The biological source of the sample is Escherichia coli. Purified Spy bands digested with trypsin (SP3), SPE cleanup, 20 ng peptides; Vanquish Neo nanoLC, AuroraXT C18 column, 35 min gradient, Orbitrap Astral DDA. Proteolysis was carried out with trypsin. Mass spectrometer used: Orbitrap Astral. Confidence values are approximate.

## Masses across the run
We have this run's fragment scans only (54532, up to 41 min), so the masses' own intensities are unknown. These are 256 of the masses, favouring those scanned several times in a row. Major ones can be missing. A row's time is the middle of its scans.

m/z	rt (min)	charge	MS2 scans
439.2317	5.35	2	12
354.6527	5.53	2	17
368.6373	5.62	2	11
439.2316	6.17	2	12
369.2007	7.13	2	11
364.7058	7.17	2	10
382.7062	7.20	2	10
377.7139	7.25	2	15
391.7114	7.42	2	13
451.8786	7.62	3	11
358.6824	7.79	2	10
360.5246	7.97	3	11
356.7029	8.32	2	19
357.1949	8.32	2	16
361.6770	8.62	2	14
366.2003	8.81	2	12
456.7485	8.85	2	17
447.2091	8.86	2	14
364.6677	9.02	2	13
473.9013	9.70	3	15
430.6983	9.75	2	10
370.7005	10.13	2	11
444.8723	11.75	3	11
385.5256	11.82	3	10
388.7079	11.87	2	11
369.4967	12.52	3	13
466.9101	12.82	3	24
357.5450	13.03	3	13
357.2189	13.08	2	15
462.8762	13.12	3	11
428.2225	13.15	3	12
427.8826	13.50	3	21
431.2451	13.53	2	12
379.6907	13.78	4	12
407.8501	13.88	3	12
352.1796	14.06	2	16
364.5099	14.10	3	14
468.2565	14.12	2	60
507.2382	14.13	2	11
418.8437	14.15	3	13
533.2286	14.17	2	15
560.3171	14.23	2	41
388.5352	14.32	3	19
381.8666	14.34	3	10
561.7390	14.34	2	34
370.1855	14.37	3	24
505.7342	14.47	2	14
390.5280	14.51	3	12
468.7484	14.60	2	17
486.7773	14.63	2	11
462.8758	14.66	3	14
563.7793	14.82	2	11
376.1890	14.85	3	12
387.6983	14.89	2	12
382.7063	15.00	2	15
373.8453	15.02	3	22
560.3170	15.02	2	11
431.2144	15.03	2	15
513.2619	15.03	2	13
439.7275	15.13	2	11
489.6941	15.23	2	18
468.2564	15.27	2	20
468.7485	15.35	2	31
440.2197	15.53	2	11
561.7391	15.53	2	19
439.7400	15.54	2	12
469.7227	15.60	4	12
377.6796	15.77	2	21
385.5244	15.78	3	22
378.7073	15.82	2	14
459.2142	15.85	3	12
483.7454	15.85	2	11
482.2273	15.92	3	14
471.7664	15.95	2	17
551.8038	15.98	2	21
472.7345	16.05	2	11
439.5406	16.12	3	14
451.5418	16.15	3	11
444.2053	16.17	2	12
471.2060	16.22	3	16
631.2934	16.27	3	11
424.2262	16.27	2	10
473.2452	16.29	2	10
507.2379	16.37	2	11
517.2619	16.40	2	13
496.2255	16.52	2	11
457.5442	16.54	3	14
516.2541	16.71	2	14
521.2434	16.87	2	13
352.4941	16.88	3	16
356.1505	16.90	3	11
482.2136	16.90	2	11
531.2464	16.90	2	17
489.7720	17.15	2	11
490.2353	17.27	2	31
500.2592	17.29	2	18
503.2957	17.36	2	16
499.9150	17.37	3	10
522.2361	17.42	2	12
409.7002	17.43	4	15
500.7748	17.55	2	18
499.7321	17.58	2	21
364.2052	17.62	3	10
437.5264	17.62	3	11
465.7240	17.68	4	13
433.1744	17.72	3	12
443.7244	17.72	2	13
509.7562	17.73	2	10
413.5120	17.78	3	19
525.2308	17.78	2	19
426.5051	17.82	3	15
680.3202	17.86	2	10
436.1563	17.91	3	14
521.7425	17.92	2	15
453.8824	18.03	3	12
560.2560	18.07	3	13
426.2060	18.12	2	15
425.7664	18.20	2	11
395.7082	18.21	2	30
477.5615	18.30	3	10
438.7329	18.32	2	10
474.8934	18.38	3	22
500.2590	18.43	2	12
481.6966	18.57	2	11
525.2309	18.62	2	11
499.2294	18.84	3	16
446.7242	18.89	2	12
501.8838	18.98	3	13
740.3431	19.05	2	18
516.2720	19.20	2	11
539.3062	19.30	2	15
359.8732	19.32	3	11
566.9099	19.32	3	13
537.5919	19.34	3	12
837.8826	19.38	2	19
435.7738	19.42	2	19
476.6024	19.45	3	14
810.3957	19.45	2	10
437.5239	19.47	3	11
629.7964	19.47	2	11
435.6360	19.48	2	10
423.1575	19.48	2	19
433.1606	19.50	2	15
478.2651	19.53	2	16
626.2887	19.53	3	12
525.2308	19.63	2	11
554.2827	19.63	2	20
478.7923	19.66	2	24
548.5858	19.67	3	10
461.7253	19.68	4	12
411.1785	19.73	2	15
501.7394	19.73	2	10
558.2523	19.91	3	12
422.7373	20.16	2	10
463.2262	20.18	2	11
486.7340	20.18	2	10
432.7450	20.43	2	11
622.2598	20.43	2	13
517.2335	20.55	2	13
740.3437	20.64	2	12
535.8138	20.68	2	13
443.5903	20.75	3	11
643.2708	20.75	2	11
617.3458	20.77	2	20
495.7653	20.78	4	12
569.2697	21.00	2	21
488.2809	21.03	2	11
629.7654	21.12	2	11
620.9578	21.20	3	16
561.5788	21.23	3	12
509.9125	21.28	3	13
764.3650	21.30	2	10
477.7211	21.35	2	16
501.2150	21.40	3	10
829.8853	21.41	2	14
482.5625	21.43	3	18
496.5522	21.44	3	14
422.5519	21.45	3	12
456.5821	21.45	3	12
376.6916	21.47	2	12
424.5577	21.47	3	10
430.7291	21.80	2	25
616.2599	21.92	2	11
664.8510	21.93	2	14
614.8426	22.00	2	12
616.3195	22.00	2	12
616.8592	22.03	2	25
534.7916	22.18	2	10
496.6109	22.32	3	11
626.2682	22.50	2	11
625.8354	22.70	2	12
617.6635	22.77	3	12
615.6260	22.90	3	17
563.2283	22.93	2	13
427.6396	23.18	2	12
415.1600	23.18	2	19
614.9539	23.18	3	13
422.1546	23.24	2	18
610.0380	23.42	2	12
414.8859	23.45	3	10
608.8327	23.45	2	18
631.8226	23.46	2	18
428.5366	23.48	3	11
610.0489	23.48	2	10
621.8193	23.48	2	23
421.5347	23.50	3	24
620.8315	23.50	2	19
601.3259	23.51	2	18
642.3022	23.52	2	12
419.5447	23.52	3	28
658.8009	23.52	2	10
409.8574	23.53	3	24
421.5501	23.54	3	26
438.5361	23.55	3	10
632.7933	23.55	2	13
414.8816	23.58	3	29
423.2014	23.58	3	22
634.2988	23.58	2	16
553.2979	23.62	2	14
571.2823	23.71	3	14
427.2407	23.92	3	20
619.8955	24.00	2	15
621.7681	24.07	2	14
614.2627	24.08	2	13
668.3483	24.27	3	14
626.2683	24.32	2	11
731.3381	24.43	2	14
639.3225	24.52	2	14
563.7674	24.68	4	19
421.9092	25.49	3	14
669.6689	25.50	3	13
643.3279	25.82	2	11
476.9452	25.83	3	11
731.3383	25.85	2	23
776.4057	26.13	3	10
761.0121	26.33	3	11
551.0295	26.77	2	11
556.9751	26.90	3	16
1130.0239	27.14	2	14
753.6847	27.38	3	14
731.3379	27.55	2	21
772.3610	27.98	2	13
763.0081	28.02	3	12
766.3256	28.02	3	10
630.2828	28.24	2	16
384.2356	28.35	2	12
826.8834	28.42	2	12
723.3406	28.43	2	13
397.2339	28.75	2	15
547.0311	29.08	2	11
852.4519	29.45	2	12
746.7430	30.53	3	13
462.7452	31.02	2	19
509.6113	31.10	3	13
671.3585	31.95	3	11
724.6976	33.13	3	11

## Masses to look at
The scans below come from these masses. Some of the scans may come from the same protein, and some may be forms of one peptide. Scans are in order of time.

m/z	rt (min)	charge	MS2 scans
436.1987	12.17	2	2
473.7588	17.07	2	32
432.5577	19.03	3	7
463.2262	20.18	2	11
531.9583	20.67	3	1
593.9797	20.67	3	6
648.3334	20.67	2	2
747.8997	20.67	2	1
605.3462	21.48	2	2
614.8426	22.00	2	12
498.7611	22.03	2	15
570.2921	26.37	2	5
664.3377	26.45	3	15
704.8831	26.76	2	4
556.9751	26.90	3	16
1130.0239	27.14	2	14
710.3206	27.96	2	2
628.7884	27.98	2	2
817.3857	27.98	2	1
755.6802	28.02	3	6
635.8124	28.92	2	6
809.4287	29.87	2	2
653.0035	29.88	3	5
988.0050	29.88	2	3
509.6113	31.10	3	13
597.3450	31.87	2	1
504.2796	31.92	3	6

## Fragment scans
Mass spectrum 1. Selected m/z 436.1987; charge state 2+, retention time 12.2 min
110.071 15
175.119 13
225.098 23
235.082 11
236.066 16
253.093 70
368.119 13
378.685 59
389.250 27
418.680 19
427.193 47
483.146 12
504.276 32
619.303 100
Interpretation: DHDDLTR
Confidence: almost certain
Source protein: Protein-methionine-sulfoxide reductase catalytic subunit MsrP (msrP, P76342) (or a close relative)
Annotation:
110.071 15 H immonium
175.119 13 y1+
225.098 23 a2+
235.082 11 b2-H2O+
236.066 16 ?
253.093 70 b2+
368.119 13 b3+
378.685 59 y6++
389.250 27 y3+
418.680 19 ?
427.193 47 p-H2O++
483.146 12 b4+
504.276 32 y4+
619.303 100 y5+

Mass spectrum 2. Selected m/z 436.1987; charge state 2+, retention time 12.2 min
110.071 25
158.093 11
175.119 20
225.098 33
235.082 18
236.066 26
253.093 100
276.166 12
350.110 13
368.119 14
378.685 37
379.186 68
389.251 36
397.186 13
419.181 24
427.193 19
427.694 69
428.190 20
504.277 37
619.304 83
The same precursor as scan 1 and at about the same time. Recurring here: that scan's b2+, b3+, y1+, y3+, y4+, y5+ and y6++.
Interpretation: DHDDLTR
Confidence: almost certain
Source protein: Protein-methionine-sulfoxide reductase catalytic subunit MsrP (msrP, P76342) (or a close relative)
Annotation:
110.071 25 H immonium
158.093 11 y1-NH3+
175.119 20 y1+
225.098 33 a2+
235.082 18 b2-H2O+
236.066 26 ?
253.093 100 b2+
276.166 12 y2+
350.110 13 b3-H2O+
368.119 14 b3+
378.685 37 y6++
379.186 68 ?
389.251 36 y3+
397.186 13 ?
419.181 24 ?
427.193 19 p-H2O++
427.694 69 ?
428.190 20 ?
504.277 37 y4+
619.304 83 y5+

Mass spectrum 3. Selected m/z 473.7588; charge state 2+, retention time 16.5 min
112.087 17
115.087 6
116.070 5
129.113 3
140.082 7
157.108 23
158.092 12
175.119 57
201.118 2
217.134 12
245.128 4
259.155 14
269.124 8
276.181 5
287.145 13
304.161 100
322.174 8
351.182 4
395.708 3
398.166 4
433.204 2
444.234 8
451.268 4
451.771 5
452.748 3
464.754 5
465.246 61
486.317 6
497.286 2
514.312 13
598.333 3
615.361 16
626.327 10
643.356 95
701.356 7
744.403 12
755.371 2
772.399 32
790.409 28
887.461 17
Interpretation: RFPLEER
Confidence: almost certain
Source protein: Protein-methionine-sulfoxide reductase catalytic subunit MsrP (msrP, P76342)
Annotation:
112.087 17 R-NH3 immonium
115.087 6 ?
116.070 5 ?
129.113 3 a1+
140.082 7 ?
157.108 23 y1-H2O+
158.092 12 y1-NH3+
175.119 57 y1+
201.118 2 ?
217.134 12 int FP-CO
245.128 4 int FP
259.155 14 ?
269.124 8 ?
276.181 5 a2+
287.145 13 ?
304.161 100 y2+
322.174 8 y5++
351.182 4 ?
395.708 3 y6++
398.166 4 ?
433.204 2 y3+
444.234 8 ?
451.268 4 ?
451.771 5 ?
452.748 3 ?
464.754 5 p-H2O++
465.246 61 p-NH3++
486.317 6 a4+
497.286 2 b4-NH3+
514.312 13 b4+
598.333 3 ?
615.361 16 a5+
626.327 10 b5-NH3+
643.356 95 b5+
701.356 7 ?
744.403 12 a6+
755.371 2 b6-NH3+
772.399 32 b6+
790.409 28 y6+
887.461 17 ?

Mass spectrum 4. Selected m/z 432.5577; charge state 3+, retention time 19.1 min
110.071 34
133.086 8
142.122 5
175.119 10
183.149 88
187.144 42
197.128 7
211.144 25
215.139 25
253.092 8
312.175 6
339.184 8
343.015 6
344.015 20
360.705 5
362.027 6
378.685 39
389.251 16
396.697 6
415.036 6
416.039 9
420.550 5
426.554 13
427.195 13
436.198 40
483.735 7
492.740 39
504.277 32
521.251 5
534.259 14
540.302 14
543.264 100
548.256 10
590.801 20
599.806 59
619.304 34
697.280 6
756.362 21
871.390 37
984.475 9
Compared with scan 1, the neutral mass is about 424.27 Da heavier. Recurring here: scan 1's y1+, y3+, y4+, y5+ and y6++.
Interpretation: PLTLDHDDLTR
Confidence: almost certain
Source protein: Protein-methionine-sulfoxide reductase catalytic subunit MsrP (msrP, P76342)
Annotation:
110.071 34 H immonium
133.086 8 ?
142.122 5 ?
175.119 10 y1+
183.149 88 a2+
187.144 42 int LT-CO
197.128 7 int LT-H2O
211.144 25 b2+
215.139 25 int LT
253.092 8 int DH
312.175 6 ?
339.184 8 b6++
343.015 6 ?
344.015 20 ?
360.705 5 ?
362.027 6 ?
378.685 39 y6++
389.251 16 y3+
396.697 6 b7++
415.036 6 ?
416.039 9 ?
420.550 5 ?
426.554 13 p-H2O+++
427.195 13 y7-H2O++
436.198 40 y7++
483.735 7 y8-H2O++
492.740 39 y8++
504.277 32 y4+
521.251 5 ?
534.259 14 y9-H2O++
540.302 14 b5+
543.264 100 y9++
548.256 10 ?
590.801 20 y10-H2O++
599.806 59 y10++
619.304 34 y5+
697.280 6 ?
756.362 21 y6+
871.390 37 y7+
984.475 9 y8+

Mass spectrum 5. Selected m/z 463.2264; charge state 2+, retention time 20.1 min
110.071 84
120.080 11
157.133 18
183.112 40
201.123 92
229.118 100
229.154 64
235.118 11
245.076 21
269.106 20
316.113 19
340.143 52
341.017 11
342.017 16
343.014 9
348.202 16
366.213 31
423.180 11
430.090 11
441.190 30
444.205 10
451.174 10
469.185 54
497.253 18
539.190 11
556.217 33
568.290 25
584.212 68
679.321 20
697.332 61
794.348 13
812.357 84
Interpretation: LDEAMHPL
Confidence: almost certain
Source protein: Protein-methionine-sulfoxide reductase catalytic subunit MsrP (msrP, P76342)
Annotation:
110.071 84 H immonium
120.080 11 ?
157.133 18 ?
183.112 40 ?
201.123 92 a2+
229.118 100 b2+
229.154 64 y2+
235.118 11 int HP
245.076 21 int DE
269.106 20 int MH
316.113 19 int DEA
340.143 52 b6-H2O++
341.017 11 ?
342.017 16 ?
343.014 9 ?
348.202 16 y3-H2O+
366.213 31 y3+
423.180 11 ?
430.090 11 ?
441.190 30 ?
444.205 10 ?
451.174 10 ?
469.185 54 int EAMH
497.253 18 y4+
539.190 11 ?
556.217 33 ?
568.290 25 y5+
584.212 68 ?
679.321 20 y6-H2O+
697.332 61 y6+
794.348 13 b7+
812.357 84 y7+

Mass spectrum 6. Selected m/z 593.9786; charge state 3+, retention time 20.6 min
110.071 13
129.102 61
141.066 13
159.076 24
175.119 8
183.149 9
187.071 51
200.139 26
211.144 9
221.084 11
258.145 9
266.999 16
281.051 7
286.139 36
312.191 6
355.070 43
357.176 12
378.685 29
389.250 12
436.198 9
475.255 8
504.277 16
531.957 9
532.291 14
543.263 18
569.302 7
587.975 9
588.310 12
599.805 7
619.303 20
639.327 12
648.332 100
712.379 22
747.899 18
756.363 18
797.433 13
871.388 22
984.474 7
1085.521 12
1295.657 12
Compared with scan 4, the neutral mass is about 484.26 Da heavier. Recurring here: that scan's y5+, y6+, y6++, y7+, y7++, y8+, y9++ and y10++.
Interpretation: GEVAKPLTLDHDDLTR
Confidence: almost certain
Source protein: Protein-methionine-sulfoxide reductase catalytic subunit MsrP (msrP, P76342)
Annotation:
110.071 13 H immonium
129.102 61 ?
141.066 13 ?
159.076 24 a2+
175.119 8 y1+
183.149 9 int PL-CO
187.071 51 b2+
200.139 26 int AK
211.144 9 int PL
221.084 11 ?
258.145 9 a3+
266.999 16 ?
281.051 7 ?
286.139 36 b3+
312.191 6 int PLT
355.070 43 ?
357.176 12 b4+
378.685 29 y6++
389.250 12 y3+
436.198 9 y7++
475.255 8 ?
504.277 16 y4+
531.957 9 y14+++
532.291 14 y14+++ iso1
543.263 18 y9++
569.302 7 ?
587.975 9 p-H2O+++
588.310 12 p-H2O+++ iso1
599.805 7 y10++
619.303 20 y5+
639.327 12 y11-H2O++
648.332 100 y11++
712.379 22 y12++
747.899 18 y13++
756.363 18 y6+
797.433 13 y14++
871.388 22 y7+
984.474 7 y8+
1085.521 12 y9+
1295.657 12 y11+

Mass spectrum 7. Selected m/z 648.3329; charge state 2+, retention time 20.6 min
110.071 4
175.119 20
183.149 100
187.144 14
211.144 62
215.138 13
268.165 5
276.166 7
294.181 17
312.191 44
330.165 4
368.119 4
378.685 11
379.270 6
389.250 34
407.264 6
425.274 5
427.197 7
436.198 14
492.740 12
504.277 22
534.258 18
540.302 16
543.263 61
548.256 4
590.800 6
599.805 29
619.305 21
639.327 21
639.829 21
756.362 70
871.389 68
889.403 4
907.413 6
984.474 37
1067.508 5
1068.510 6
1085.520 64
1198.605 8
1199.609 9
The same neutral mass as scan 4, at another charge, but 2 min later. Shared peaks include scan 4's y6+, y6++, y7+, y7++, y8+, y8++, y9++ and y10++.
Interpretation: PLTLDHDDLTR
Confidence: almost certain
Source protein: Protein-methionine-sulfoxide reductase catalytic subunit MsrP (msrP, P76342)
Annotation:
110.071 4 H immonium
175.119 20 y1+
183.149 100 a2+
187.144 14 int LT-CO
211.144 62 b2+
215.138 13 int LT
268.165 5 ?
276.166 7 y2+
294.181 17 b3-H2O+
312.191 44 b3+
330.165 4 int TLD
368.119 4 int DHD
378.685 11 y6++
379.270 6 ?
389.250 34 y3+
407.264 6 b4-H2O+
425.274 5 b4+
427.197 7 y7-H2O++
436.198 14 y7++
492.740 12 y8++
504.277 22 y4+
534.258 18 y9-H2O++
540.302 16 b5+
543.263 61 y9++
548.256 4 ?
590.800 6 y10-H2O++
599.805 29 y10++
619.305 21 y5+
639.327 21 p-H2O++
639.829 21 p-H2O++ iso1
756.362 70 y6+
871.389 68 y7+
889.403 4 b8-H2O+
907.413 6 b8+
984.474 37 y8+
1067.508 5 y9-H2O+
1068.510 6 y9-H2O+ iso1
1085.520 64 y9+
1198.605 8 y10+
1199.609 9 y10+ iso1

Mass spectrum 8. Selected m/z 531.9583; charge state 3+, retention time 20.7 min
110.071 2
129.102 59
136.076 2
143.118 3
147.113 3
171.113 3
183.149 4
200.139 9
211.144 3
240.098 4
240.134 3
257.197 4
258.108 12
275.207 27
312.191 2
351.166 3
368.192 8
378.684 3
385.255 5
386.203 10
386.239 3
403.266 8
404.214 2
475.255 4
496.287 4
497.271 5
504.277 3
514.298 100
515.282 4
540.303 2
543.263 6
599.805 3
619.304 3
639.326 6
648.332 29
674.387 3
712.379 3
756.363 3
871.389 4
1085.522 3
Against scan 6, this peptide measures about 186.06 Da lighter. The peaks in common include that scan's y6+, y6++, y7+, y9+, y9++, y10++, y11++ and y12++. Shifted by that mass: that scan's b4+ to 171.113 (b2+ here).
Interpretation: VAKPLTLDHDDLTR
Confidence: almost certain
Source protein: Protein-methionine-sulfoxide reductase catalytic subunit MsrP (msrP, P76342)
Annotation:
110.071 2 H immonium
129.102 59 ?
136.076 2 ?
143.118 3 a2+
147.113 3 ?
171.113 3 b2+
183.149 4 ?
200.139 9 ?
211.144 3 ?
240.098 4 ?
240.134 3 ?
257.197 4 ?
258.108 12 ?
275.207 27 ?
312.191 2 ?
351.166 3 ?
368.192 8 ?
378.684 3 y6++
385.255 5 ?
386.203 10 ?
386.239 3 ?
403.266 8 ?
404.214 2 ?
475.255 4 y12+++
496.287 4 ?
497.271 5 ?
504.277 3 y4+
514.298 100 ?
515.282 4 ?
540.303 2 ?
543.263 6 y9++
599.805 3 y10++
619.304 3 y5+
639.326 6 y11-H2O++
648.332 29 y11++
674.387 3 ?
712.379 3 y12++
756.363 3 y6+
871.389 4 y7+
1085.522 3 y9+

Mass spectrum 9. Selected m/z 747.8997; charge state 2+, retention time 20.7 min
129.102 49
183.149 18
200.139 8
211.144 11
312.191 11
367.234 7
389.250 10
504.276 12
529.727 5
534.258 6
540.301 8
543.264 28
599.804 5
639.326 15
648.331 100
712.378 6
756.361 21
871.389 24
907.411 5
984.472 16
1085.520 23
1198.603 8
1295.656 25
Compared with scan 8, the neutral mass is about 99.07 Da lighter. Shared peaks include scan 8's y4+, y6+, y7+, y9+, y9++, y10++, y11++ and y12++.
Interpretation: AKPLTLDHDDLTR
Confidence: almost certain
Source protein: Protein-methionine-sulfoxide reductase catalytic subunit MsrP (msrP, P76342)
Annotation:
129.102 49 ?
183.149 18 int PL-CO
200.139 8 b2+
211.144 11 int PL
312.191 11 int PLT
367.234 7 ?
389.250 10 y3+
504.276 12 y4+
529.727 5 ?
534.258 6 y9-H2O++
540.301 8 int PLTLD
543.264 28 y9++
599.804 5 y10++
639.326 15 y11-H2O++
648.331 100 y11++
712.378 6 y12++
756.361 21 y6+
871.389 24 y7+
907.411 5 ?
984.472 16 y8+
1085.520 23 y9+
1198.603 8 y10+
1295.656 25 y11+

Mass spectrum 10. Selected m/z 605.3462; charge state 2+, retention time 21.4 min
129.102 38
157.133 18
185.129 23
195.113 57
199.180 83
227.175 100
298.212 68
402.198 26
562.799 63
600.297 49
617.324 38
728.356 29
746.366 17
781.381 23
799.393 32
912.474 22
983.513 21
Interpretation: LLALAE[Dehydrated]PTSNAK
Confidence: less likely
Source protein: Protein-methionine-sulfoxide reductase catalytic subunit MsrP (msrP, P76342), if the peptide is right
Annotation:
129.102 38 y1-H2O+
157.133 18 int LA-CO
185.129 23 int LA
195.113 57 ?
199.180 83 a2+
227.175 100 b2+
298.212 68 b3+
402.198 26 y4-NH3+
562.799 63 ?
600.297 49 y6-NH3+
617.324 38 y6+
728.356 29 y7+
746.366 17 ?
781.381 23 y8-H2O+
799.393 32 y8+
912.474 22 y9+
983.513 21 y10+

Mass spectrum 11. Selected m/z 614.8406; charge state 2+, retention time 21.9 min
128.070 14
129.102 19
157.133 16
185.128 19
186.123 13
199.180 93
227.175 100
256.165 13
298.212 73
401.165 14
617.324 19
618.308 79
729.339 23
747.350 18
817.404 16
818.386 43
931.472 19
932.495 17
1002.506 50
Interpretation: LLALAEPTSN[Deamidated]AK
Confidence: more likely than not
Source protein: Protein-methionine-sulfoxide reductase catalytic subunit MsrP (msrP, P76342), if the peptide is right
Annotation:
128.070 14 ?
129.102 19 y1-H2O+
157.133 16 int LA-CO
185.128 19 int LA
186.123 13 ?
199.180 93 a2+
227.175 100 b2+
256.165 13 int ALA
298.212 73 b3+
401.165 14 int PTSN[Deamidated]
617.324 19 ?
618.308 79 y6+
729.339 23 y7-H2O+
747.350 18 y7+
817.404 16 ?
818.386 43 y8+
931.472 19 y9+
932.495 17 ?
1002.506 50 y10+

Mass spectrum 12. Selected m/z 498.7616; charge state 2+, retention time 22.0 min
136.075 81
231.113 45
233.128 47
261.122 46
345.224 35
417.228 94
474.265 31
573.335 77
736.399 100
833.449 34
Interpretation: YPYVEGLR
Confidence: almost certain
Source protein: Protein-methionine-sulfoxide reductase catalytic subunit MsrP (msrP, P76342)
Annotation:
136.075 81 Y immonium
231.113 45 ?
233.128 47 a2+
261.122 46 b2+
345.224 35 y3+
417.228 94 y7++
474.265 31 y4+
573.335 77 y5+
736.399 100 y6+
833.449 34 y7+

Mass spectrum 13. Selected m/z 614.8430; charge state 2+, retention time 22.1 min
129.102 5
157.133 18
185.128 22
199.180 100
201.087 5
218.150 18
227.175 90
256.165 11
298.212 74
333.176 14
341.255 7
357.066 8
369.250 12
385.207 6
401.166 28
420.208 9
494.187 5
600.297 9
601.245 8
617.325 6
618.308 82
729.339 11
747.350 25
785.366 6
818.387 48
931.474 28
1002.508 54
Interpretation: LLALAEPTSN[Deamidated]AK
Confidence: almost certain
Source protein: Protein-methionine-sulfoxide reductase catalytic subunit MsrP (msrP, P76342)
Annotation:
129.102 5 y1-H2O+
157.133 18 int LA-CO
185.128 22 int LA
199.180 100 a2+
201.087 5 int AE
218.150 18 y2+
227.175 90 b2+
256.165 11 int ALA
298.212 74 b3+
333.176 14 y3+
341.255 7 ?
357.066 8 ?
369.250 12 int LALA
385.207 6 int ALAE
401.166 28 int PTSN[Deamidated]
420.208 9 y4+
494.187 5 ?
600.297 9 y6-H2O+
601.245 8 ?
617.325 6 ?
618.308 82 y6+
729.339 11 y7-H2O+
747.350 25 y7+
785.366 6 ?
818.387 48 y8+
931.474 28 y9+
1002.508 54 y10+

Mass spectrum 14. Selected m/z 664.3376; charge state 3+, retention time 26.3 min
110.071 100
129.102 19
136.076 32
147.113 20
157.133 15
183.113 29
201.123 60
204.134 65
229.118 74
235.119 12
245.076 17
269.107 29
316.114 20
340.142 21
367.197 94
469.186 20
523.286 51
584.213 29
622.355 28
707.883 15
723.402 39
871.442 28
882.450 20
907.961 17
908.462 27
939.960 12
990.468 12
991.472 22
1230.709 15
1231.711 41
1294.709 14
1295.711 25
Interpretation: LDEAMHPLTLM[Oxidation]TVGVYGK
Confidence: highly likely
Source protein: Protein-methionine-sulfoxide reductase catalytic subunit MsrP (msrP, P76342)
Annotation:
110.071 100 H immonium
129.102 19 y1-H2O+
136.076 32 Y immonium
147.113 20 y1+
157.133 15 ?
183.113 29 ?
201.123 60 a2+
204.134 65 y2+
229.118 74 b2+
235.119 12 int HP
245.076 17 int DE
269.107 29 int MH
316.114 20 int DEA
340.142 21 int AMH
367.197 94 y3+
469.186 20 int EAMH
523.286 51 y5+
584.213 29 ?
622.355 28 y6+
707.883 15 ?
723.402 39 y7+
871.442 28 ?
882.450 20 ?
907.961 17 ?
908.462 27 ?
939.960 12 ?
990.468 12 b9-H2O+
991.472 22 ?
1230.709 15 y12-CH4SO+
1231.711 41 ?
1294.709 14 y12+
1295.711 25 ?

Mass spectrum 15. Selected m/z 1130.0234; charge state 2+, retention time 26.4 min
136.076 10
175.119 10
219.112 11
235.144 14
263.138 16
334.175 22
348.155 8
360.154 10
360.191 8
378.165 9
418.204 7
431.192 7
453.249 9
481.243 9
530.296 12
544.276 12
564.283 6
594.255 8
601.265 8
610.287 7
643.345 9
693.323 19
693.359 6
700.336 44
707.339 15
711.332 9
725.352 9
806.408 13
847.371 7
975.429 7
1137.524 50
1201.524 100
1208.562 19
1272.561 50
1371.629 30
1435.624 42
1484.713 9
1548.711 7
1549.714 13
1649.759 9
Interpretation: YVAFETIYAPEQM[Oxidation]PGQQDR
Confidence: almost certain
Source protein: Protein-methionine-sulfoxide reductase catalytic subunit MsrP (msrP, P76342)
Annotation:
136.076 10 Y immonium
175.119 10 y1+
219.112 11 int AF
235.144 14 a2+
263.138 16 b2+
334.175 22 b3+
348.155 8 int AFE
360.154 10 int FET-H2O
360.191 8 ?
378.165 9 int FET
418.204 7 y3+
431.192 7 ?
453.249 9 a4+
481.243 9 b4+
530.296 12 ?
544.276 12 ?
564.283 6 ?
594.255 8 ?
601.265 8 y10++
610.287 7 b5+
643.345 9 ?
693.323 19 b6-H2O+
693.359 6 ?
700.336 44 y6+
707.339 15 ?
711.332 9 b6+
725.352 9 ?
806.408 13 b7-H2O+
847.371 7 y7+
975.429 7 y8+
1137.524 50 y10-CH4SO+
1201.524 100 y10+
1208.562 19 y11-CH4SO+
1272.561 50 y11+
1371.629 30 y12-CH4SO+
1435.624 42 y12+
1484.713 9 y13-CH4SO+
1548.711 7 y13+
1549.714 13 ?
1649.759 9 y14+

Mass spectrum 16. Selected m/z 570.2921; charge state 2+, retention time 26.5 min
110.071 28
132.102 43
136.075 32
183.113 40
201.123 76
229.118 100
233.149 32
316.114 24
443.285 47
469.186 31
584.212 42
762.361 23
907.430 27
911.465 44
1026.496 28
Compared with scan 5, this peptide measures about 214.13 Da heavier. Shared peaks include that scan's b2+. Moved by the same mass: that scan's y2+ to 443.285 (y4+ here), y6+ to 911.465 (y8+ here), y7+ to 1026.496 (y9+ here).
Interpretation: LDEAMHPLTL
Confidence: almost certain
Source protein: Protein-methionine-sulfoxide reductase catalytic subunit MsrP (msrP, P76342)
Annotation:
110.071 28 H immonium
132.102 43 y1+
136.075 32 ?
183.113 40 ?
201.123 76 a2+
229.118 100 b2+
233.149 32 y2+
316.114 24 int DEA
443.285 47 y4+
469.186 31 int EAMH
584.212 42 ?
762.361 23 ?
907.430 27 b8+
911.465 44 y8+
1026.496 28 y9+

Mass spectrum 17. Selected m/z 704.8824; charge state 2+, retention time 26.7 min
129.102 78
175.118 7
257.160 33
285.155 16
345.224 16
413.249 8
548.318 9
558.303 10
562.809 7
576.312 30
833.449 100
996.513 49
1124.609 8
Interpretation: GGGLKYPYVEGLR
Confidence: highly likely
Source protein: Protein-methionine-sulfoxide reductase catalytic subunit MsrP (msrP, P76342)
Annotation:
129.102 78 ?
175.118 7 y1+
257.160 33 a4+
285.155 16 b4+
345.224 16 y3+
413.249 8 b5+
548.318 9 a6+
558.303 10 b6-H2O+
562.809 7 y9++
576.312 30 b6+
833.449 100 y7+
996.513 49 y8+
1124.609 8 y9+

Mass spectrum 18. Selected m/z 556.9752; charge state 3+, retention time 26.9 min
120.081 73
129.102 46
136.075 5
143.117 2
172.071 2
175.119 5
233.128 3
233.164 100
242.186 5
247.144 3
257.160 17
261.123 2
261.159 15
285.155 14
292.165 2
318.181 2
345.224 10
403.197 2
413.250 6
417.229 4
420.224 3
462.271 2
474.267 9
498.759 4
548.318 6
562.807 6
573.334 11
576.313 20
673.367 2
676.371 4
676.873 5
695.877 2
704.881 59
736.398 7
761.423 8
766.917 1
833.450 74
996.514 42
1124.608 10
Compared with scan 17, the neutral mass is about 260.15 Da heavier. The peaks in common include scan 17's y1+, y3+, y7+, y8+, y9+ and y9++.
Interpretation: FIGGGLKYPYVEGLR
Confidence: almost certain
Source protein: Protein-methionine-sulfoxide reductase catalytic subunit MsrP (msrP, P76342)
Annotation:
120.081 73 F immonium
129.102 46 ?
136.075 5 Y immonium
143.117 2 ?
172.071 2 int GGG
175.119 5 y1+
233.128 3 int YP-CO
233.164 100 a2+
242.186 5 int LK
247.144 3 ?
257.160 17 ?
261.123 2 int YP
261.159 15 b2+
285.155 14 int IGGG
292.165 2 int KY
318.181 2 b3+
345.224 10 y3+
403.197 2 ?
413.250 6 ?
417.229 4 y7++
420.224 3 ?
462.271 2 int GLKY
474.267 9 y4+
498.759 4 y8++
548.318 6 ?
562.807 6 y9++
573.334 11 y5+
576.313 20 ?
673.367 2 ?
676.371 4 y12++
676.873 5 y12++ iso1
695.877 2 y13-H2O++
704.881 59 y13++
736.398 7 y6+
761.423 8 y14++
766.917 1 ?
833.450 74 y7+
996.514 42 y8+
1124.608 10 y9+

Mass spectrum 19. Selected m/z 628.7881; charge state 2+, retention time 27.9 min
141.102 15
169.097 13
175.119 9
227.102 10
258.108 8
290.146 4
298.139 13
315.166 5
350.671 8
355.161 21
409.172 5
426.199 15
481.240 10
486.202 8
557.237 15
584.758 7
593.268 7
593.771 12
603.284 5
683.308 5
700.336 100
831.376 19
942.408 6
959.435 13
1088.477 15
Interpretation: APEQMPGQQDR
Confidence: almost certain
Source protein: Protein-methionine-sulfoxide reductase catalytic subunit MsrP (msrP, P76342)
Annotation:
141.102 15 a2+
169.097 13 b2+
175.119 9 y1+
227.102 10 int PE
258.108 8 int EQ
290.146 4 y2+
298.139 13 b3+
315.166 5 ?
350.671 8 y6++
355.161 21 int PEQ
409.172 5 b4-NH3+
426.199 15 b4+
481.240 10 ?
486.202 8 int PEQM
557.237 15 b5+
584.758 7 y10-NH3++
593.268 7 y10++
593.771 12 ?
603.284 5 y5+
683.308 5 y6-NH3+
700.336 100 y6+
831.376 19 y7+
942.408 6 y8-NH3+
959.435 13 y8+
1088.477 15 y9+

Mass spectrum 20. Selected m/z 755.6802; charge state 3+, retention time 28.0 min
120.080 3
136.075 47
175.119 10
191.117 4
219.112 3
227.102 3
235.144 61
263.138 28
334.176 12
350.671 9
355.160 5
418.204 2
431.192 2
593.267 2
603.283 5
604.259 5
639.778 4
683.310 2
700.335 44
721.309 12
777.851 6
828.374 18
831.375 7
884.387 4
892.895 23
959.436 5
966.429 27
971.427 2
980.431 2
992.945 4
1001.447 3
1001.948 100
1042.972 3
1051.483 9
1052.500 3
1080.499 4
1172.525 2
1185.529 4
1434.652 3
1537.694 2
Interpretation: unidentified

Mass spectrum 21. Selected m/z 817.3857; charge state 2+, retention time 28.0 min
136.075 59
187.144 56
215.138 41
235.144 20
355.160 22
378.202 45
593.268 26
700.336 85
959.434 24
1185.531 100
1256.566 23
Against scan 19, the neutral mass is about 377.20 Da heavier. Shared peaks include that scan's y6+, y8+ and y10++.
Interpretation: TIYAPEQMPGQQDR
Confidence: highly likely
Source protein: Protein-methionine-sulfoxide reductase catalytic subunit MsrP (msrP, P76342)
Annotation:
136.075 59 Y immonium
187.144 56 a2+
215.138 41 b2+
235.144 20 ?
355.160 22 int PEQ
378.202 45 b3+
593.268 26 y10++
700.336 85 y6+
959.434 24 y8+
1185.531 100 y10+
1256.566 23 y11+

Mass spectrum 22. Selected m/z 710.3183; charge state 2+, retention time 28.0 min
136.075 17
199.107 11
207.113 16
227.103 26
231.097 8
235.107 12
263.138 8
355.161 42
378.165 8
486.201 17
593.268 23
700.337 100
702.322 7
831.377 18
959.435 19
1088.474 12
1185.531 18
Compared with scan 19, this peptide measures about 163.06 Da heavier. Shared peaks include that scan's y6+, y7+, y8+, y9+ and y10++.
Interpretation: YAPEQMPGQQDR
Confidence: highly likely
Source protein: Protein-methionine-sulfoxide reductase catalytic subunit MsrP (msrP, P76342)
Annotation:
136.075 17 Y immonium
199.107 11 int PE-CO
207.113 16 a2+
227.103 26 int PE
231.097 8 ?
235.107 12 b2+
263.138 8 ?
355.161 42 int PEQ
378.165 8 ?
486.201 17 int PEQM
593.268 23 y10++
700.337 100 y6+
702.322 7 ?
831.377 18 y7+
959.435 19 y8+
1088.474 12 y9+
1185.531 18 y10+

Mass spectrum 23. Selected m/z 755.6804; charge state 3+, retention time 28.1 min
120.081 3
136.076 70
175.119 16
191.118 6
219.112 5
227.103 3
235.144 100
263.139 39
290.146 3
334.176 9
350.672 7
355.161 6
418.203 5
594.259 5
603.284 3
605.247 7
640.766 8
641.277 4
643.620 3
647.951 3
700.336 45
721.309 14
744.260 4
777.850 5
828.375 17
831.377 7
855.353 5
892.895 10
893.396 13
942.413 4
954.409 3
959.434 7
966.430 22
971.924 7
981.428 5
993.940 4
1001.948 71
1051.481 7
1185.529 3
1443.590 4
Relative to scan 15, this peptide measures about 5.99 Da heavier. The peaks in common include that scan's b2+, b3+, y1+, y3+ and y6+.
Interpretation: YVAFETIYAPEQMPGQQDR and a sodium ion in place of a proton (+21.982 Da), position not fixed by the fragments
Confidence: highly likely
Source protein: Protein-methionine-sulfoxide reductase catalytic subunit MsrP (msrP, P76342)
Annotation:
120.081 3 F immonium
136.076 70 Y immonium
175.119 16 y1+
191.118 6 int AF-CO
219.112 5 int AF
227.103 3 ?
235.144 100 a2+
263.139 39 b2+
290.146 3 y2+
334.176 9 b3+
350.672 7 y6++
355.161 6 ?
418.203 5 y3+
594.259 5 ?
603.284 3 y5+
605.247 7 ?
640.766 8 ?
641.277 4 ?
643.620 3 ?
647.951 3 ?
700.336 45 y6+
721.309 14 y12++
744.260 4 ?
777.850 5 y13++
828.375 17 y14++
831.377 7 y7+
855.353 5 ?
892.895 10 y15++
893.396 13 y15++ iso1
942.413 4 y8-NH3+
954.409 3 ?
959.434 7 y8+
966.430 22 y16++
971.924 7 ?
981.428 5 ?
993.940 4 ?
1001.948 71 y17++
1051.481 7 y18++
1185.529 3 ?
1443.590 4 ?

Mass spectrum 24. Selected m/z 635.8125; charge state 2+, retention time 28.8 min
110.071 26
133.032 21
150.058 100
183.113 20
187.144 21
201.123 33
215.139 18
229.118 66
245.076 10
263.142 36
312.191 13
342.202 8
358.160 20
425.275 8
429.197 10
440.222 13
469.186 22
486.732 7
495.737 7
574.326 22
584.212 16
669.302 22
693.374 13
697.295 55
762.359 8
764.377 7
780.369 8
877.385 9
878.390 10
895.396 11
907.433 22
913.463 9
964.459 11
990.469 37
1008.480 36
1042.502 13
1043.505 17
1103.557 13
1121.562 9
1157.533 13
Against scan 16, this peptide measures about 131.04 Da heavier. The peaks in common include scan 16's b2+ and b8+. Moved by the same mass: scan 16's y1+ to 263.142 (y2+ here), y4+ to 574.326 (y5+ here), y8+ to 1042.502 (y9+ here), y9+ to 1157.533 (y10+ here).
Interpretation: LDEAMHPLTLM
Confidence: almost certain
Source protein: Protein-methionine-sulfoxide reductase catalytic subunit MsrP (msrP, P76342)
Annotation:
110.071 26 H immonium
133.032 21 ?
150.058 100 y1+
183.113 20 ?
187.144 21 int LT-CO
201.123 33 a2+
215.139 18 int LT
229.118 66 b2+
245.076 10 int DE
263.142 36 y2+
312.191 13 int PLT
342.202 8 ?
358.160 20 b3+
425.275 8 int PLTL
429.197 10 b4+
440.222 13 ?
469.186 22 int EAMH
486.732 7 ?
495.737 7 b9-H2O++
574.326 22 y5+
584.212 16 ?
669.302 22 a6+
693.374 13 y6-H2O+
697.295 55 b6+
762.359 8 ?
764.377 7 ?
780.369 8 ?
877.385 9 ?
878.390 10 ?
895.396 11 ?
907.433 22 b8+
913.463 9 y8+
964.459 11 ?
990.469 37 b9-H2O+
1008.480 36 b9+
1042.502 13 y9+
1043.505 17 ?
1103.557 13 b10-H2O+
1121.562 9 b10+
1157.533 13 y10+

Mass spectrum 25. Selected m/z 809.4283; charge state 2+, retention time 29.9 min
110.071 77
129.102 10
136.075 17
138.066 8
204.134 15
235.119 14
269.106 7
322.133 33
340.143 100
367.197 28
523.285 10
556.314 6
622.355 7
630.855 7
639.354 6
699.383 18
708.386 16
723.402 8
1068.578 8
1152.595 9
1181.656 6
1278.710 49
Compared with scan 14, this peptide measures about 373.15 Da lighter. Recurring here: that scan's y2+, y3+, y5+, y6+ and y7+.
Interpretation: AMHPLTLMTVGVYGK
Confidence: almost certain
Source protein: Protein-methionine-sulfoxide reductase catalytic subunit MsrP (msrP, P76342)
Annotation:
110.071 77 H immonium
129.102 10 y1-H2O+
136.075 17 Y immonium
138.066 8 ?
204.134 15 y2+
235.119 14 int HP
269.106 7 int MH
322.133 33 b3-H2O+
340.143 100 b3+
367.197 28 y3+
523.285 10 y5+
556.314 6 int PLTLM
622.355 7 y6+
630.855 7 y12-H2O++
639.354 6 ?
699.383 18 y13-H2O++
708.386 16 y13++
723.402 8 y7+
1068.578 8 y10+
1152.595 9 b11+
1181.656 6 y11+
1278.710 49 y12+

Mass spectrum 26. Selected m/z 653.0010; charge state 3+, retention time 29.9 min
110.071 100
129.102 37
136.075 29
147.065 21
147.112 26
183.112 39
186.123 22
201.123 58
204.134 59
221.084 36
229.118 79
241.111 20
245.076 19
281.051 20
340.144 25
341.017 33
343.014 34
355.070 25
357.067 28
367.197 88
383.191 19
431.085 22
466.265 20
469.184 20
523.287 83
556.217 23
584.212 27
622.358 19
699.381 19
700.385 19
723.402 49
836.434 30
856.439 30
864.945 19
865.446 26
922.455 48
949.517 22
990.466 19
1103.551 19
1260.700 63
Interpretation: LDEAMHPLT[Dehydrated]LMTVGVYGK
Confidence: less likely
Other contenders: LDEAMHPLTLMT[Dehydrated]VGVYGK (less likely)
The site of the modification is ambiguous.
Source protein: Protein-methionine-sulfoxide reductase catalytic subunit MsrP (msrP, P76342), if the peptide is right
Annotation under the best match:
110.071 100 H immonium
129.102 37 y1-H2O+
136.075 29 Y immonium
147.065 21 ?
147.112 26 y1+
183.112 39 ?
186.123 22 y2-H2O+
201.123 58 a2+
204.134 59 y2+
221.084 36 ?
229.118 79 b2+
241.111 20 ?
245.076 19 int DE
281.051 20 ?
340.144 25 int AMH
341.017 33 ?
343.014 34 ?
355.070 25 ?
357.067 28 ?
367.197 88 y3+
383.191 19 ?
431.085 22 ?
466.265 20 y4+
469.184 20 int EAMH
523.287 83 y5+
556.217 23 ?
584.212 27 ?
622.358 19 y6+
699.381 19 y13++
700.385 19 ?
723.402 49 y7+
836.434 30 y8-H2O+
856.439 30 ?
864.945 19 y16++
865.446 26 y16++ iso1
922.455 48 y17++
949.517 22 y9-H2O+
990.466 19 b9+
1103.551 19 b10+
1260.700 63 y12+

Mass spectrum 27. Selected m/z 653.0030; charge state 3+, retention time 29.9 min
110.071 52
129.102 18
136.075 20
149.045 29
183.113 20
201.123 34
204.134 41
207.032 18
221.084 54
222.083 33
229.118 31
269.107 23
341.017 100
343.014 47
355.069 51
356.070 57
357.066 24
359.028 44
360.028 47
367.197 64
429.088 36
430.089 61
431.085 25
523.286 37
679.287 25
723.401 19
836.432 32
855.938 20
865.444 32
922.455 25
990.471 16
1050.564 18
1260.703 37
Compared with scan 14, the neutral mass is about 34.00 Da lighter. Shared peaks include that scan's b2+, y2+, y3+, y5+ and y7+. Shifted by that mass: scan 14's y12+ to 1260.703.
Interpretation: LDEAMHPLT[Dehydrated]LMTVGVYGK
Confidence: about even
Other contenders: LDE[Dehydrated]AMHPLTLMTVGVYGK (less likely); LDEAMHPLTLMT[Dehydrated]VGVYGK (less likely)
The site of the modification is ambiguous.
Source protein: Protein-methionine-sulfoxide reductase catalytic subunit MsrP (msrP, P76342), if the peptide is right
Annotation under the best match:
110.071 52 H immonium
129.102 18 y1-H2O+
136.075 20 Y immonium
149.045 29 ?
183.113 20 ?
201.123 34 a2+
204.134 41 y2+
207.032 18 ?
221.084 54 ?
222.083 33 ?
229.118 31 b2+
269.107 23 ?
341.017 100 ?
343.014 47 ?
355.069 51 ?
356.070 57 ?
357.066 24 ?
359.028 44 ?
360.028 47 ?
367.197 64 y3+
429.088 36 ?
430.089 61 ?
431.085 25 ?
523.286 37 y5+
679.287 25 b6-H2O+
723.401 19 y7+
836.432 32 y8-H2O+
855.938 20 y16-H2O++
865.444 32 ?
922.455 25 y17++
990.471 16 b9+
1050.564 18 y10+
1260.703 37 y12+

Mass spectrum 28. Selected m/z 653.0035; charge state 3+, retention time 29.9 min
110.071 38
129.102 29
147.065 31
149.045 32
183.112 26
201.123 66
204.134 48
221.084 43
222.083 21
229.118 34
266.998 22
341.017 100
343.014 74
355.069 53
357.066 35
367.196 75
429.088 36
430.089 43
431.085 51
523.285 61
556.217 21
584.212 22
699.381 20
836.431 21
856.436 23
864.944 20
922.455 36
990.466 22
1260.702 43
Interpretation: LDEAMHPLTLMT[Dehydrated]VGVYGK
Confidence: less likely
Other contenders: LDEAMHPLT[Dehydrated]LMTVGVYGK (less likely)
The site of the modification is ambiguous.
Source protein: Protein-methionine-sulfoxide reductase catalytic subunit MsrP (msrP, P76342), if the peptide is right
Annotation under the best match:
110.071 38 H immonium
129.102 29 y1-H2O+
147.065 31 ?
149.045 32 ?
183.112 26 int T[Dehydrated]V
201.123 66 a2+
204.134 48 y2+
221.084 43 ?
222.083 21 ?
229.118 34 b2+
266.998 22 ?
341.017 100 ?
343.014 74 ?
355.069 53 ?
357.066 35 ?
367.196 75 y3+
429.088 36 ?
430.089 43 ?
431.085 51 ?
523.285 61 y5+
556.217 21 ?
584.212 22 ?
699.381 20 y13++
836.431 21 y8+
856.436 23 y16-NH3++
864.944 20 y16++
922.455 36 y17++
990.466 22 b9-H2O+
1260.702 43 y12+

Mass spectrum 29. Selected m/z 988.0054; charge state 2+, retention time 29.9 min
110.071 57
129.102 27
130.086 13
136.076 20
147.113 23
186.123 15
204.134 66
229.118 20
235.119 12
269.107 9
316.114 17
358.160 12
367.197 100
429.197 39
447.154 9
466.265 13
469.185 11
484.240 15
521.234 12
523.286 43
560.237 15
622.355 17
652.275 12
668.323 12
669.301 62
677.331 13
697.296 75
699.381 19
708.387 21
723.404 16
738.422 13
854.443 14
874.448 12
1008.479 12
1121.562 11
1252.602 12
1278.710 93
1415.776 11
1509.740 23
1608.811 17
Against scan 14, this peptide measures about 15.99 Da lighter. Recurring here: that scan's b2+, y1+, y2+, y3+, y5+, y6+ and y7+. Shifted by that mass: scan 14's y12+ to 1278.710.
Interpretation: LDEAMHPLTLMTVGVYGK
Confidence: almost certain
Source protein: Protein-methionine-sulfoxide reductase catalytic subunit MsrP (msrP, P76342)
Annotation:
110.071 57 H immonium
129.102 27 y1-H2O+
130.086 13 y1-NH3+
136.076 20 Y immonium
147.113 23 y1+
186.123 15 y2-H2O+
204.134 66 y2+
229.118 20 b2+
235.119 12 int HP
269.107 9 int MH
316.114 17 int DEA
358.160 12 b3+
367.197 100 y3+
429.197 39 b4+
447.154 9 int DEAM
466.265 13 y4+
469.185 11 int EAMH
484.240 15 ?
521.234 12 ?
523.286 43 y5+
560.237 15 b5+
622.355 17 y6+
652.275 12 ?
668.323 12 b12-H2O++
669.301 62 a6+
677.331 13 b12++
697.296 75 b6+
699.381 19 y13-H2O++
708.387 21 y13++
723.404 16 y7+
738.422 13 ?
854.443 14 y8+
874.448 12 ?
1008.479 12 b9+
1121.562 11 b10+
1252.602 12 b11+
1278.710 93 y12+
1415.776 11 y13+
1509.740 23 b14+
1608.811 17 b15+

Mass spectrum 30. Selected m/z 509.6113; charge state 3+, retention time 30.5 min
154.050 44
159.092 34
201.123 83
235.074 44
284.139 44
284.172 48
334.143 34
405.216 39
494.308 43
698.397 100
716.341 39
Interpretation: SM[Oxidation]VVPWIGFPLHK
Confidence: almost certain
Source protein: Protein-methionine-sulfoxide reductase catalytic subunit MsrP (msrP, P76342)
Annotation:
154.050 44 ?
159.092 34 W immonium
201.123 83 ?
235.074 44 b2+
284.139 44 int PW
284.172 48 y2+
334.143 34 b3+
405.216 39 ?
494.308 43 y4+
698.397 100 y6+
716.341 39 b6+

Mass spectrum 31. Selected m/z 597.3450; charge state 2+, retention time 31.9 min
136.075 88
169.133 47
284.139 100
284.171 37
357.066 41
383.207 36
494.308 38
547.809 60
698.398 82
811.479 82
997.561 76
Relative to scan 30, this peptide measures about 333.14 Da lighter. The peaks in common include scan 30's y2+, y4+ and y6+. Shifted by that mass: scan 30's b6+ to 383.207 (b3+ here).
Interpretation: VPWIGFPLHK
Confidence: almost certain
Source protein: Protein-methionine-sulfoxide reductase catalytic subunit MsrP (msrP, P76342)
Annotation:
136.075 88 ?
169.133 47 a2+
284.139 100 int PW
284.171 37 y2+
357.066 41 ?
383.207 36 b3+
494.308 38 y4+
547.809 60 y9++
698.398 82 y6+
811.479 82 y7+
997.561 76 y8+

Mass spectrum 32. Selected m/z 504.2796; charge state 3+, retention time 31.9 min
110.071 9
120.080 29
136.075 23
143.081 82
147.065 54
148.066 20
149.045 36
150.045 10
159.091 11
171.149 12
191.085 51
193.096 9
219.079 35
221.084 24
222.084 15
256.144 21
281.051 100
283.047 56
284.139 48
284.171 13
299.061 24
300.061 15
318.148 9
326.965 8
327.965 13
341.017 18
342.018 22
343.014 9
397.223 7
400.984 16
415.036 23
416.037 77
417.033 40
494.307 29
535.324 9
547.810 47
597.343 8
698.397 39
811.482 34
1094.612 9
Against scan 30, the neutral mass is about 16.00 Da lighter. Recurring here: that scan's y2+, y4+ and y6+. Shifted by that mass: that scan's b2+ to 219.079, b3+ to 318.148.
Interpretation: SMVVPWIGFPLHK
Confidence: almost certain
Source protein: Protein-methionine-sulfoxide reductase catalytic subunit MsrP (msrP, P76342)
Annotation:
110.071 9 H immonium
120.080 29 F immonium
136.075 23 ?
143.081 82 ?
147.065 54 ?
148.066 20 ?
149.045 36 ?
150.045 10 ?
159.091 11 W immonium
171.149 12 ?
191.085 51 a2+
193.096 9 ?
219.079 35 b2+
221.084 24 ?
222.084 15 ?
256.144 21 ?
281.051 100 ?
283.047 56 ?
284.139 48 ?
284.171 13 y2+
299.061 24 ?
300.061 15 ?
318.148 9 b3+
326.965 8 ?
327.965 13 ?
341.017 18 ?
342.018 22 ?
343.014 9 ?
397.223 7 int PWI
400.984 16 ?
415.036 23 ?
416.037 77 ?
417.033 40 ?
494.307 29 y4+
535.324 9 ?
547.810 47 y9++
597.343 8 y10++
698.397 39 y6+
811.482 34 y7+
1094.612 9 y9+

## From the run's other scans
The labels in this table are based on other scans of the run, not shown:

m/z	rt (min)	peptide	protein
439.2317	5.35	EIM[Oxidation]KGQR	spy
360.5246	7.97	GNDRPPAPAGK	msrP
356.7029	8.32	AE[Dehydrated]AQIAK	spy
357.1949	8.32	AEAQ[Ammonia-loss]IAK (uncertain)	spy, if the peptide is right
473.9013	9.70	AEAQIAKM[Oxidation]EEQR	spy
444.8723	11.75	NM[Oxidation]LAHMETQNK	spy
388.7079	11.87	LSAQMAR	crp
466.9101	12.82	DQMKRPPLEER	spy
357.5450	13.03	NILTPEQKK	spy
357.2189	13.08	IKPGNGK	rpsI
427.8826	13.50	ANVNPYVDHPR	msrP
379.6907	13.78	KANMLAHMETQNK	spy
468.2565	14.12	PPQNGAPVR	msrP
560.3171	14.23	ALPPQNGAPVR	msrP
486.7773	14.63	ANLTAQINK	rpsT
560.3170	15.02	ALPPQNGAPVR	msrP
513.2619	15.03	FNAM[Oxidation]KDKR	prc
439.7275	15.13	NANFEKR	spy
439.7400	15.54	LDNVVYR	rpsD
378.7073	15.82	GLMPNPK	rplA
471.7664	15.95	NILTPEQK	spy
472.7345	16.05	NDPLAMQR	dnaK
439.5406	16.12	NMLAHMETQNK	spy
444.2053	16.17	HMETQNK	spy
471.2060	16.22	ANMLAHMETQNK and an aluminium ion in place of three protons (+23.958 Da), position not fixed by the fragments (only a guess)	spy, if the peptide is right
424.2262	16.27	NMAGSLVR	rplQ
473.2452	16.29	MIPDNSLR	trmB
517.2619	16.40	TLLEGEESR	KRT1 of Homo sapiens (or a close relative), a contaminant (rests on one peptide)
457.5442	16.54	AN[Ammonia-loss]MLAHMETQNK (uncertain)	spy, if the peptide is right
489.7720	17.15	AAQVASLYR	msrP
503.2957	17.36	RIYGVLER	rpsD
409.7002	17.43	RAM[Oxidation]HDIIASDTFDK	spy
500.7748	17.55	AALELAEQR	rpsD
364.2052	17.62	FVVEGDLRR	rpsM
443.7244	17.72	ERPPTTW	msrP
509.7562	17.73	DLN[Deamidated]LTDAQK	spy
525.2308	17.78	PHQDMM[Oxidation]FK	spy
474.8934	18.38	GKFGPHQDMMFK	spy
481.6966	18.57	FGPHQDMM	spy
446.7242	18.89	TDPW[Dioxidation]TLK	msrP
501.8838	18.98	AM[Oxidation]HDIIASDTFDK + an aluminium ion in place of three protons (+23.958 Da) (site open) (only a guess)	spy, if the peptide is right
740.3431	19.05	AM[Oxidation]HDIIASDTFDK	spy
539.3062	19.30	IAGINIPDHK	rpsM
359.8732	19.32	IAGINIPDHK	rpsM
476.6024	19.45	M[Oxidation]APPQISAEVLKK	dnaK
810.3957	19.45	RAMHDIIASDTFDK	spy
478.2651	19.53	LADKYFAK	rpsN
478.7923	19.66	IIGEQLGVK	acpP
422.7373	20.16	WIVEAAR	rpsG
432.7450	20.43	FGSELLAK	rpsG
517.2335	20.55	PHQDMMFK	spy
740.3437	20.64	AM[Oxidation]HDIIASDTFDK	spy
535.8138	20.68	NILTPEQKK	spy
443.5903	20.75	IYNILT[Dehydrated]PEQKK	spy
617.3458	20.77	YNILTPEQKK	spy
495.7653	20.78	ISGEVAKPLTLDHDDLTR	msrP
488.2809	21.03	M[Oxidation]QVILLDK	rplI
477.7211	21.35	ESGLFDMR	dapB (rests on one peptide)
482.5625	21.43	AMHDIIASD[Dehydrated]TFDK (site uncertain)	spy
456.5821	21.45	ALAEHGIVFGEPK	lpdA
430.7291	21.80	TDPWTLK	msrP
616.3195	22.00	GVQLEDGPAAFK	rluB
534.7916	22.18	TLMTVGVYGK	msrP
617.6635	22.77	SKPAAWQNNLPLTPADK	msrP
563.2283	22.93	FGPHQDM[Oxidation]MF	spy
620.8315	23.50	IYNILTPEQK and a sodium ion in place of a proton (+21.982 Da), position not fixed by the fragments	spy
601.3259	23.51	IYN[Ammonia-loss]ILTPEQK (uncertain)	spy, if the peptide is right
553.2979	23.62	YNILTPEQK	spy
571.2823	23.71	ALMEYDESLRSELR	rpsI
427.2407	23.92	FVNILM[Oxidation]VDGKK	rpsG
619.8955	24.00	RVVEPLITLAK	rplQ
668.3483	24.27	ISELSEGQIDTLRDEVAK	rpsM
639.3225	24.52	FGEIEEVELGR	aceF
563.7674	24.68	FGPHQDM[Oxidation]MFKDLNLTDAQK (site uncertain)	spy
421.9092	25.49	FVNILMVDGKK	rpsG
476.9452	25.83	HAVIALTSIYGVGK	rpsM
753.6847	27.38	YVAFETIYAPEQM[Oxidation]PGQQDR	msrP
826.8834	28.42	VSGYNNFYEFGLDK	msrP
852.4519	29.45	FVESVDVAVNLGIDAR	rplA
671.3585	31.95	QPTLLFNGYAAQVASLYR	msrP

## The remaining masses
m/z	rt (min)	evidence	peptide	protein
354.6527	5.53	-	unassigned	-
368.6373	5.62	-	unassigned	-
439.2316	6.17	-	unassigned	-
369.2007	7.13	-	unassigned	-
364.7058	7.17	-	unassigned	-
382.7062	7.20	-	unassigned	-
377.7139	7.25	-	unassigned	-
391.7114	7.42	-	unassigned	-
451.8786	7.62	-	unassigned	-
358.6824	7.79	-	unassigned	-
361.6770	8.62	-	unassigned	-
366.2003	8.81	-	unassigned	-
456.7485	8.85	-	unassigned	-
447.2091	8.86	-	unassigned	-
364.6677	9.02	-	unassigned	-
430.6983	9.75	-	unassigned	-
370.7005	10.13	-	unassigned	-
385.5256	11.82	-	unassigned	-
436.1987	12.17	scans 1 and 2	DHDDLTR	msrP (or a close relative)
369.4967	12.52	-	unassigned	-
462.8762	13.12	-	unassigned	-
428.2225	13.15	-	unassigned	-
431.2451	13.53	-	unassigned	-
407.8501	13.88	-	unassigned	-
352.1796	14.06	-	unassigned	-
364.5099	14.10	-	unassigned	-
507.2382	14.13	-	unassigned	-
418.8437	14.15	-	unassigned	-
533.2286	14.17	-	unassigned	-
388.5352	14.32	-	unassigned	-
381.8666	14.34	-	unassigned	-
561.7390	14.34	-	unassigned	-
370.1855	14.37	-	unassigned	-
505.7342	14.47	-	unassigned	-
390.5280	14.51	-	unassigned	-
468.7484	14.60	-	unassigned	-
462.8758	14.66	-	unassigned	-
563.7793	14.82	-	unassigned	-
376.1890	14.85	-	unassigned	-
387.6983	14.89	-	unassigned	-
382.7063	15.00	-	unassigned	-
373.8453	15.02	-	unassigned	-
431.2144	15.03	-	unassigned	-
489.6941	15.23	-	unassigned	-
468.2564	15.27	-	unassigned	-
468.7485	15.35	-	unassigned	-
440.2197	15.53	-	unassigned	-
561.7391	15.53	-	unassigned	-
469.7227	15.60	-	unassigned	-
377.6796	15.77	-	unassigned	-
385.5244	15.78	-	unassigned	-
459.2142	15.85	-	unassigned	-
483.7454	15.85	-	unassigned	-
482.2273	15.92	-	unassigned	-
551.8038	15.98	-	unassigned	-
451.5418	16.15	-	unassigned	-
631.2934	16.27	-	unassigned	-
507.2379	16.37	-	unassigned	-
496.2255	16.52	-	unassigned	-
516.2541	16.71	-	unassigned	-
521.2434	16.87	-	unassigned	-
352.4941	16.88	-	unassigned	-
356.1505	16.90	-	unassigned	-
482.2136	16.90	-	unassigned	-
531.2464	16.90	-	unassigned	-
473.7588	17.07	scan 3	RFPLEER	msrP
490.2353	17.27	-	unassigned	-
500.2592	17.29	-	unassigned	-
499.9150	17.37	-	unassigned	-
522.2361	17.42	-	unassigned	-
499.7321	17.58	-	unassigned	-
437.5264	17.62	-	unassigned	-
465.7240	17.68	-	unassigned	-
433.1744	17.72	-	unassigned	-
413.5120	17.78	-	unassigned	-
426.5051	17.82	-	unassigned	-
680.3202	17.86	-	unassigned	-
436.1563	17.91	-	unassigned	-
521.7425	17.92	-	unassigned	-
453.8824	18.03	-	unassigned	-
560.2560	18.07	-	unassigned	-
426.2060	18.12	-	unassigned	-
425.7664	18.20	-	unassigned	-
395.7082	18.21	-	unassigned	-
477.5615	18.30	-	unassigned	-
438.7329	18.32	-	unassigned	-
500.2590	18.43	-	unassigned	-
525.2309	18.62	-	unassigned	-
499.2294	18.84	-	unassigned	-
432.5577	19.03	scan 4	PLTLDHDDLTR	msrP
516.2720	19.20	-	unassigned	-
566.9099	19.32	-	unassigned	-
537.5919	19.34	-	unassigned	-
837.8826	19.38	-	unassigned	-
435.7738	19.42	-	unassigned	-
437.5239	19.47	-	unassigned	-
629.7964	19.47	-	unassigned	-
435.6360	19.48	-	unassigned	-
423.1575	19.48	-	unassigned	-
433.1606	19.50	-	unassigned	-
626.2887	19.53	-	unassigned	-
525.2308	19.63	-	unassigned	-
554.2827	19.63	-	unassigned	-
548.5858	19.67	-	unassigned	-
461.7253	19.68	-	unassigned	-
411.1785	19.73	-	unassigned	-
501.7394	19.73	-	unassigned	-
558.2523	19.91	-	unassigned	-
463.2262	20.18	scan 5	LDEAMHPL	msrP
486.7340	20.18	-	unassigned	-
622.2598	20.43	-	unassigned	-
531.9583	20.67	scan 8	VAKPLTLDHDDLTR	msrP
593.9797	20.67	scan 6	GEVAKPLTLDHDDLTR	msrP
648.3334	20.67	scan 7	PLTLDHDDLTR	msrP
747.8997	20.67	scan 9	AKPLTLDHDDLTR	msrP
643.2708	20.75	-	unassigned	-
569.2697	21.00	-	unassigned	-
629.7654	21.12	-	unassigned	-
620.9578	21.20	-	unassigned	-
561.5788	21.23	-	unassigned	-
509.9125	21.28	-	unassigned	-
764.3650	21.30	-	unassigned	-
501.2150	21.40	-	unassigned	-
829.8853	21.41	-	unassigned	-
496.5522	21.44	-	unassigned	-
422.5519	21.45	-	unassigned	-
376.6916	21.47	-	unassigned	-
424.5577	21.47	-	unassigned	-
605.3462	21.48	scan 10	LLALAE[Dehydrated]PTSNAK (only a guess)	msrP, if the peptide is right
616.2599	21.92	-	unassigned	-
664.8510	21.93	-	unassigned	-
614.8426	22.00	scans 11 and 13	LLALAEPTSN[Deamidated]AK	msrP
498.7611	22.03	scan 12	YPYVEGLR	msrP
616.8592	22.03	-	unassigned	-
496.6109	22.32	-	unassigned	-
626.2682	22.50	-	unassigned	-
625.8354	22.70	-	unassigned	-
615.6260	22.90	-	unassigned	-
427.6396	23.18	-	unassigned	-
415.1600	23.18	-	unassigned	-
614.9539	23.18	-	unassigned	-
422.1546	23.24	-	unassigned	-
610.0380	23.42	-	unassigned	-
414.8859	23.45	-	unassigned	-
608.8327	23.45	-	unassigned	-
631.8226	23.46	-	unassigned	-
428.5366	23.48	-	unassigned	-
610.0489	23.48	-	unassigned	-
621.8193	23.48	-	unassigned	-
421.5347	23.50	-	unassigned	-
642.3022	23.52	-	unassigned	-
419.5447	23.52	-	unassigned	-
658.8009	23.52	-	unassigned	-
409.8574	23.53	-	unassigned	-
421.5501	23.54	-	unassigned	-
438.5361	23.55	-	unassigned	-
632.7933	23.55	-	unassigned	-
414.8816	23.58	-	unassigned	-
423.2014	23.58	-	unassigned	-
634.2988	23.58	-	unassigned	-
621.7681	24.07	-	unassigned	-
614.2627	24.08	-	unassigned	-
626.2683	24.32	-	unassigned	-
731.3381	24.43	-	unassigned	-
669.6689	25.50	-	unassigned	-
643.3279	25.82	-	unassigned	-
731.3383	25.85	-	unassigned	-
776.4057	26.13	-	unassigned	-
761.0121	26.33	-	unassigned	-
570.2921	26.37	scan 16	LDEAMHPLTL	msrP
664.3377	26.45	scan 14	LDEAMHPLTLM[Oxidation]TVGVYGK	msrP
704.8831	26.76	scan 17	GGGLKYPYVEGLR	msrP
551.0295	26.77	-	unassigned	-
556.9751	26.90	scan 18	FIGGGLKYPYVEGLR	msrP
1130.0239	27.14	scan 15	YVAFETIYAPEQM[Oxidation]PGQQDR	msrP
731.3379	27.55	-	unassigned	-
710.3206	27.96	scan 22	YAPEQMPGQQDR	msrP
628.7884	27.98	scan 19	APEQMPGQQDR	msrP
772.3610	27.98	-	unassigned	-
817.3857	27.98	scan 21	TIYAPEQMPGQQDR	msrP
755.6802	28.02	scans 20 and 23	YVAFETIYAPEQMPGQQDR with a sodium ion in place of a proton (+21.982 Da); the site is not settled	msrP
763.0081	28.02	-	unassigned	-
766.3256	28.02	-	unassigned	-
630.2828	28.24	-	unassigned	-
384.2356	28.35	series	likely an ethoxylated polymer, in a series with steps of C2H4O	-
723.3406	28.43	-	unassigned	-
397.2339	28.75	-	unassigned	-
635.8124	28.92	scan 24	LDEAMHPLTLM	msrP
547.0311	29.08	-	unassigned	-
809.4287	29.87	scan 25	AMHPLTLMTVGVYGK	msrP
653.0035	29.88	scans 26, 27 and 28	LDEAMHPLT[Dehydrated]LMTVGVYGK (uncertain)	msrP, if the peptide is right
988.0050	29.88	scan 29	LDEAMHPLTLMTVGVYGK	msrP
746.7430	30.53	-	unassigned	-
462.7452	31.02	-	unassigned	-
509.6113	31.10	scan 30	SM[Oxidation]VVPWIGFPLHK	msrP
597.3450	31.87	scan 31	VPWIGFPLHK	msrP
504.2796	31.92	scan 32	SMVVPWIGFPLHK	msrP
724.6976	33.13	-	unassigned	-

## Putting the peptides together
- Scans 1, 2, 3, 4, 5, 6, 7, 8, 9, 12, 13, 14, 15, 16, 17, 18, 19, 21, 22, 23, 24, 25, 29, 30, 31 and 32: 21 peptides of Protein-methionine-sulfoxide reductase catalytic subunit MsrP (msrP, P76342). These scans cover residues 118-140 and 151-227 of its 334 residues. 1 of the peptides could also come from a close relative. Scans 10, 11, 26, 27 and 28 may belong here too.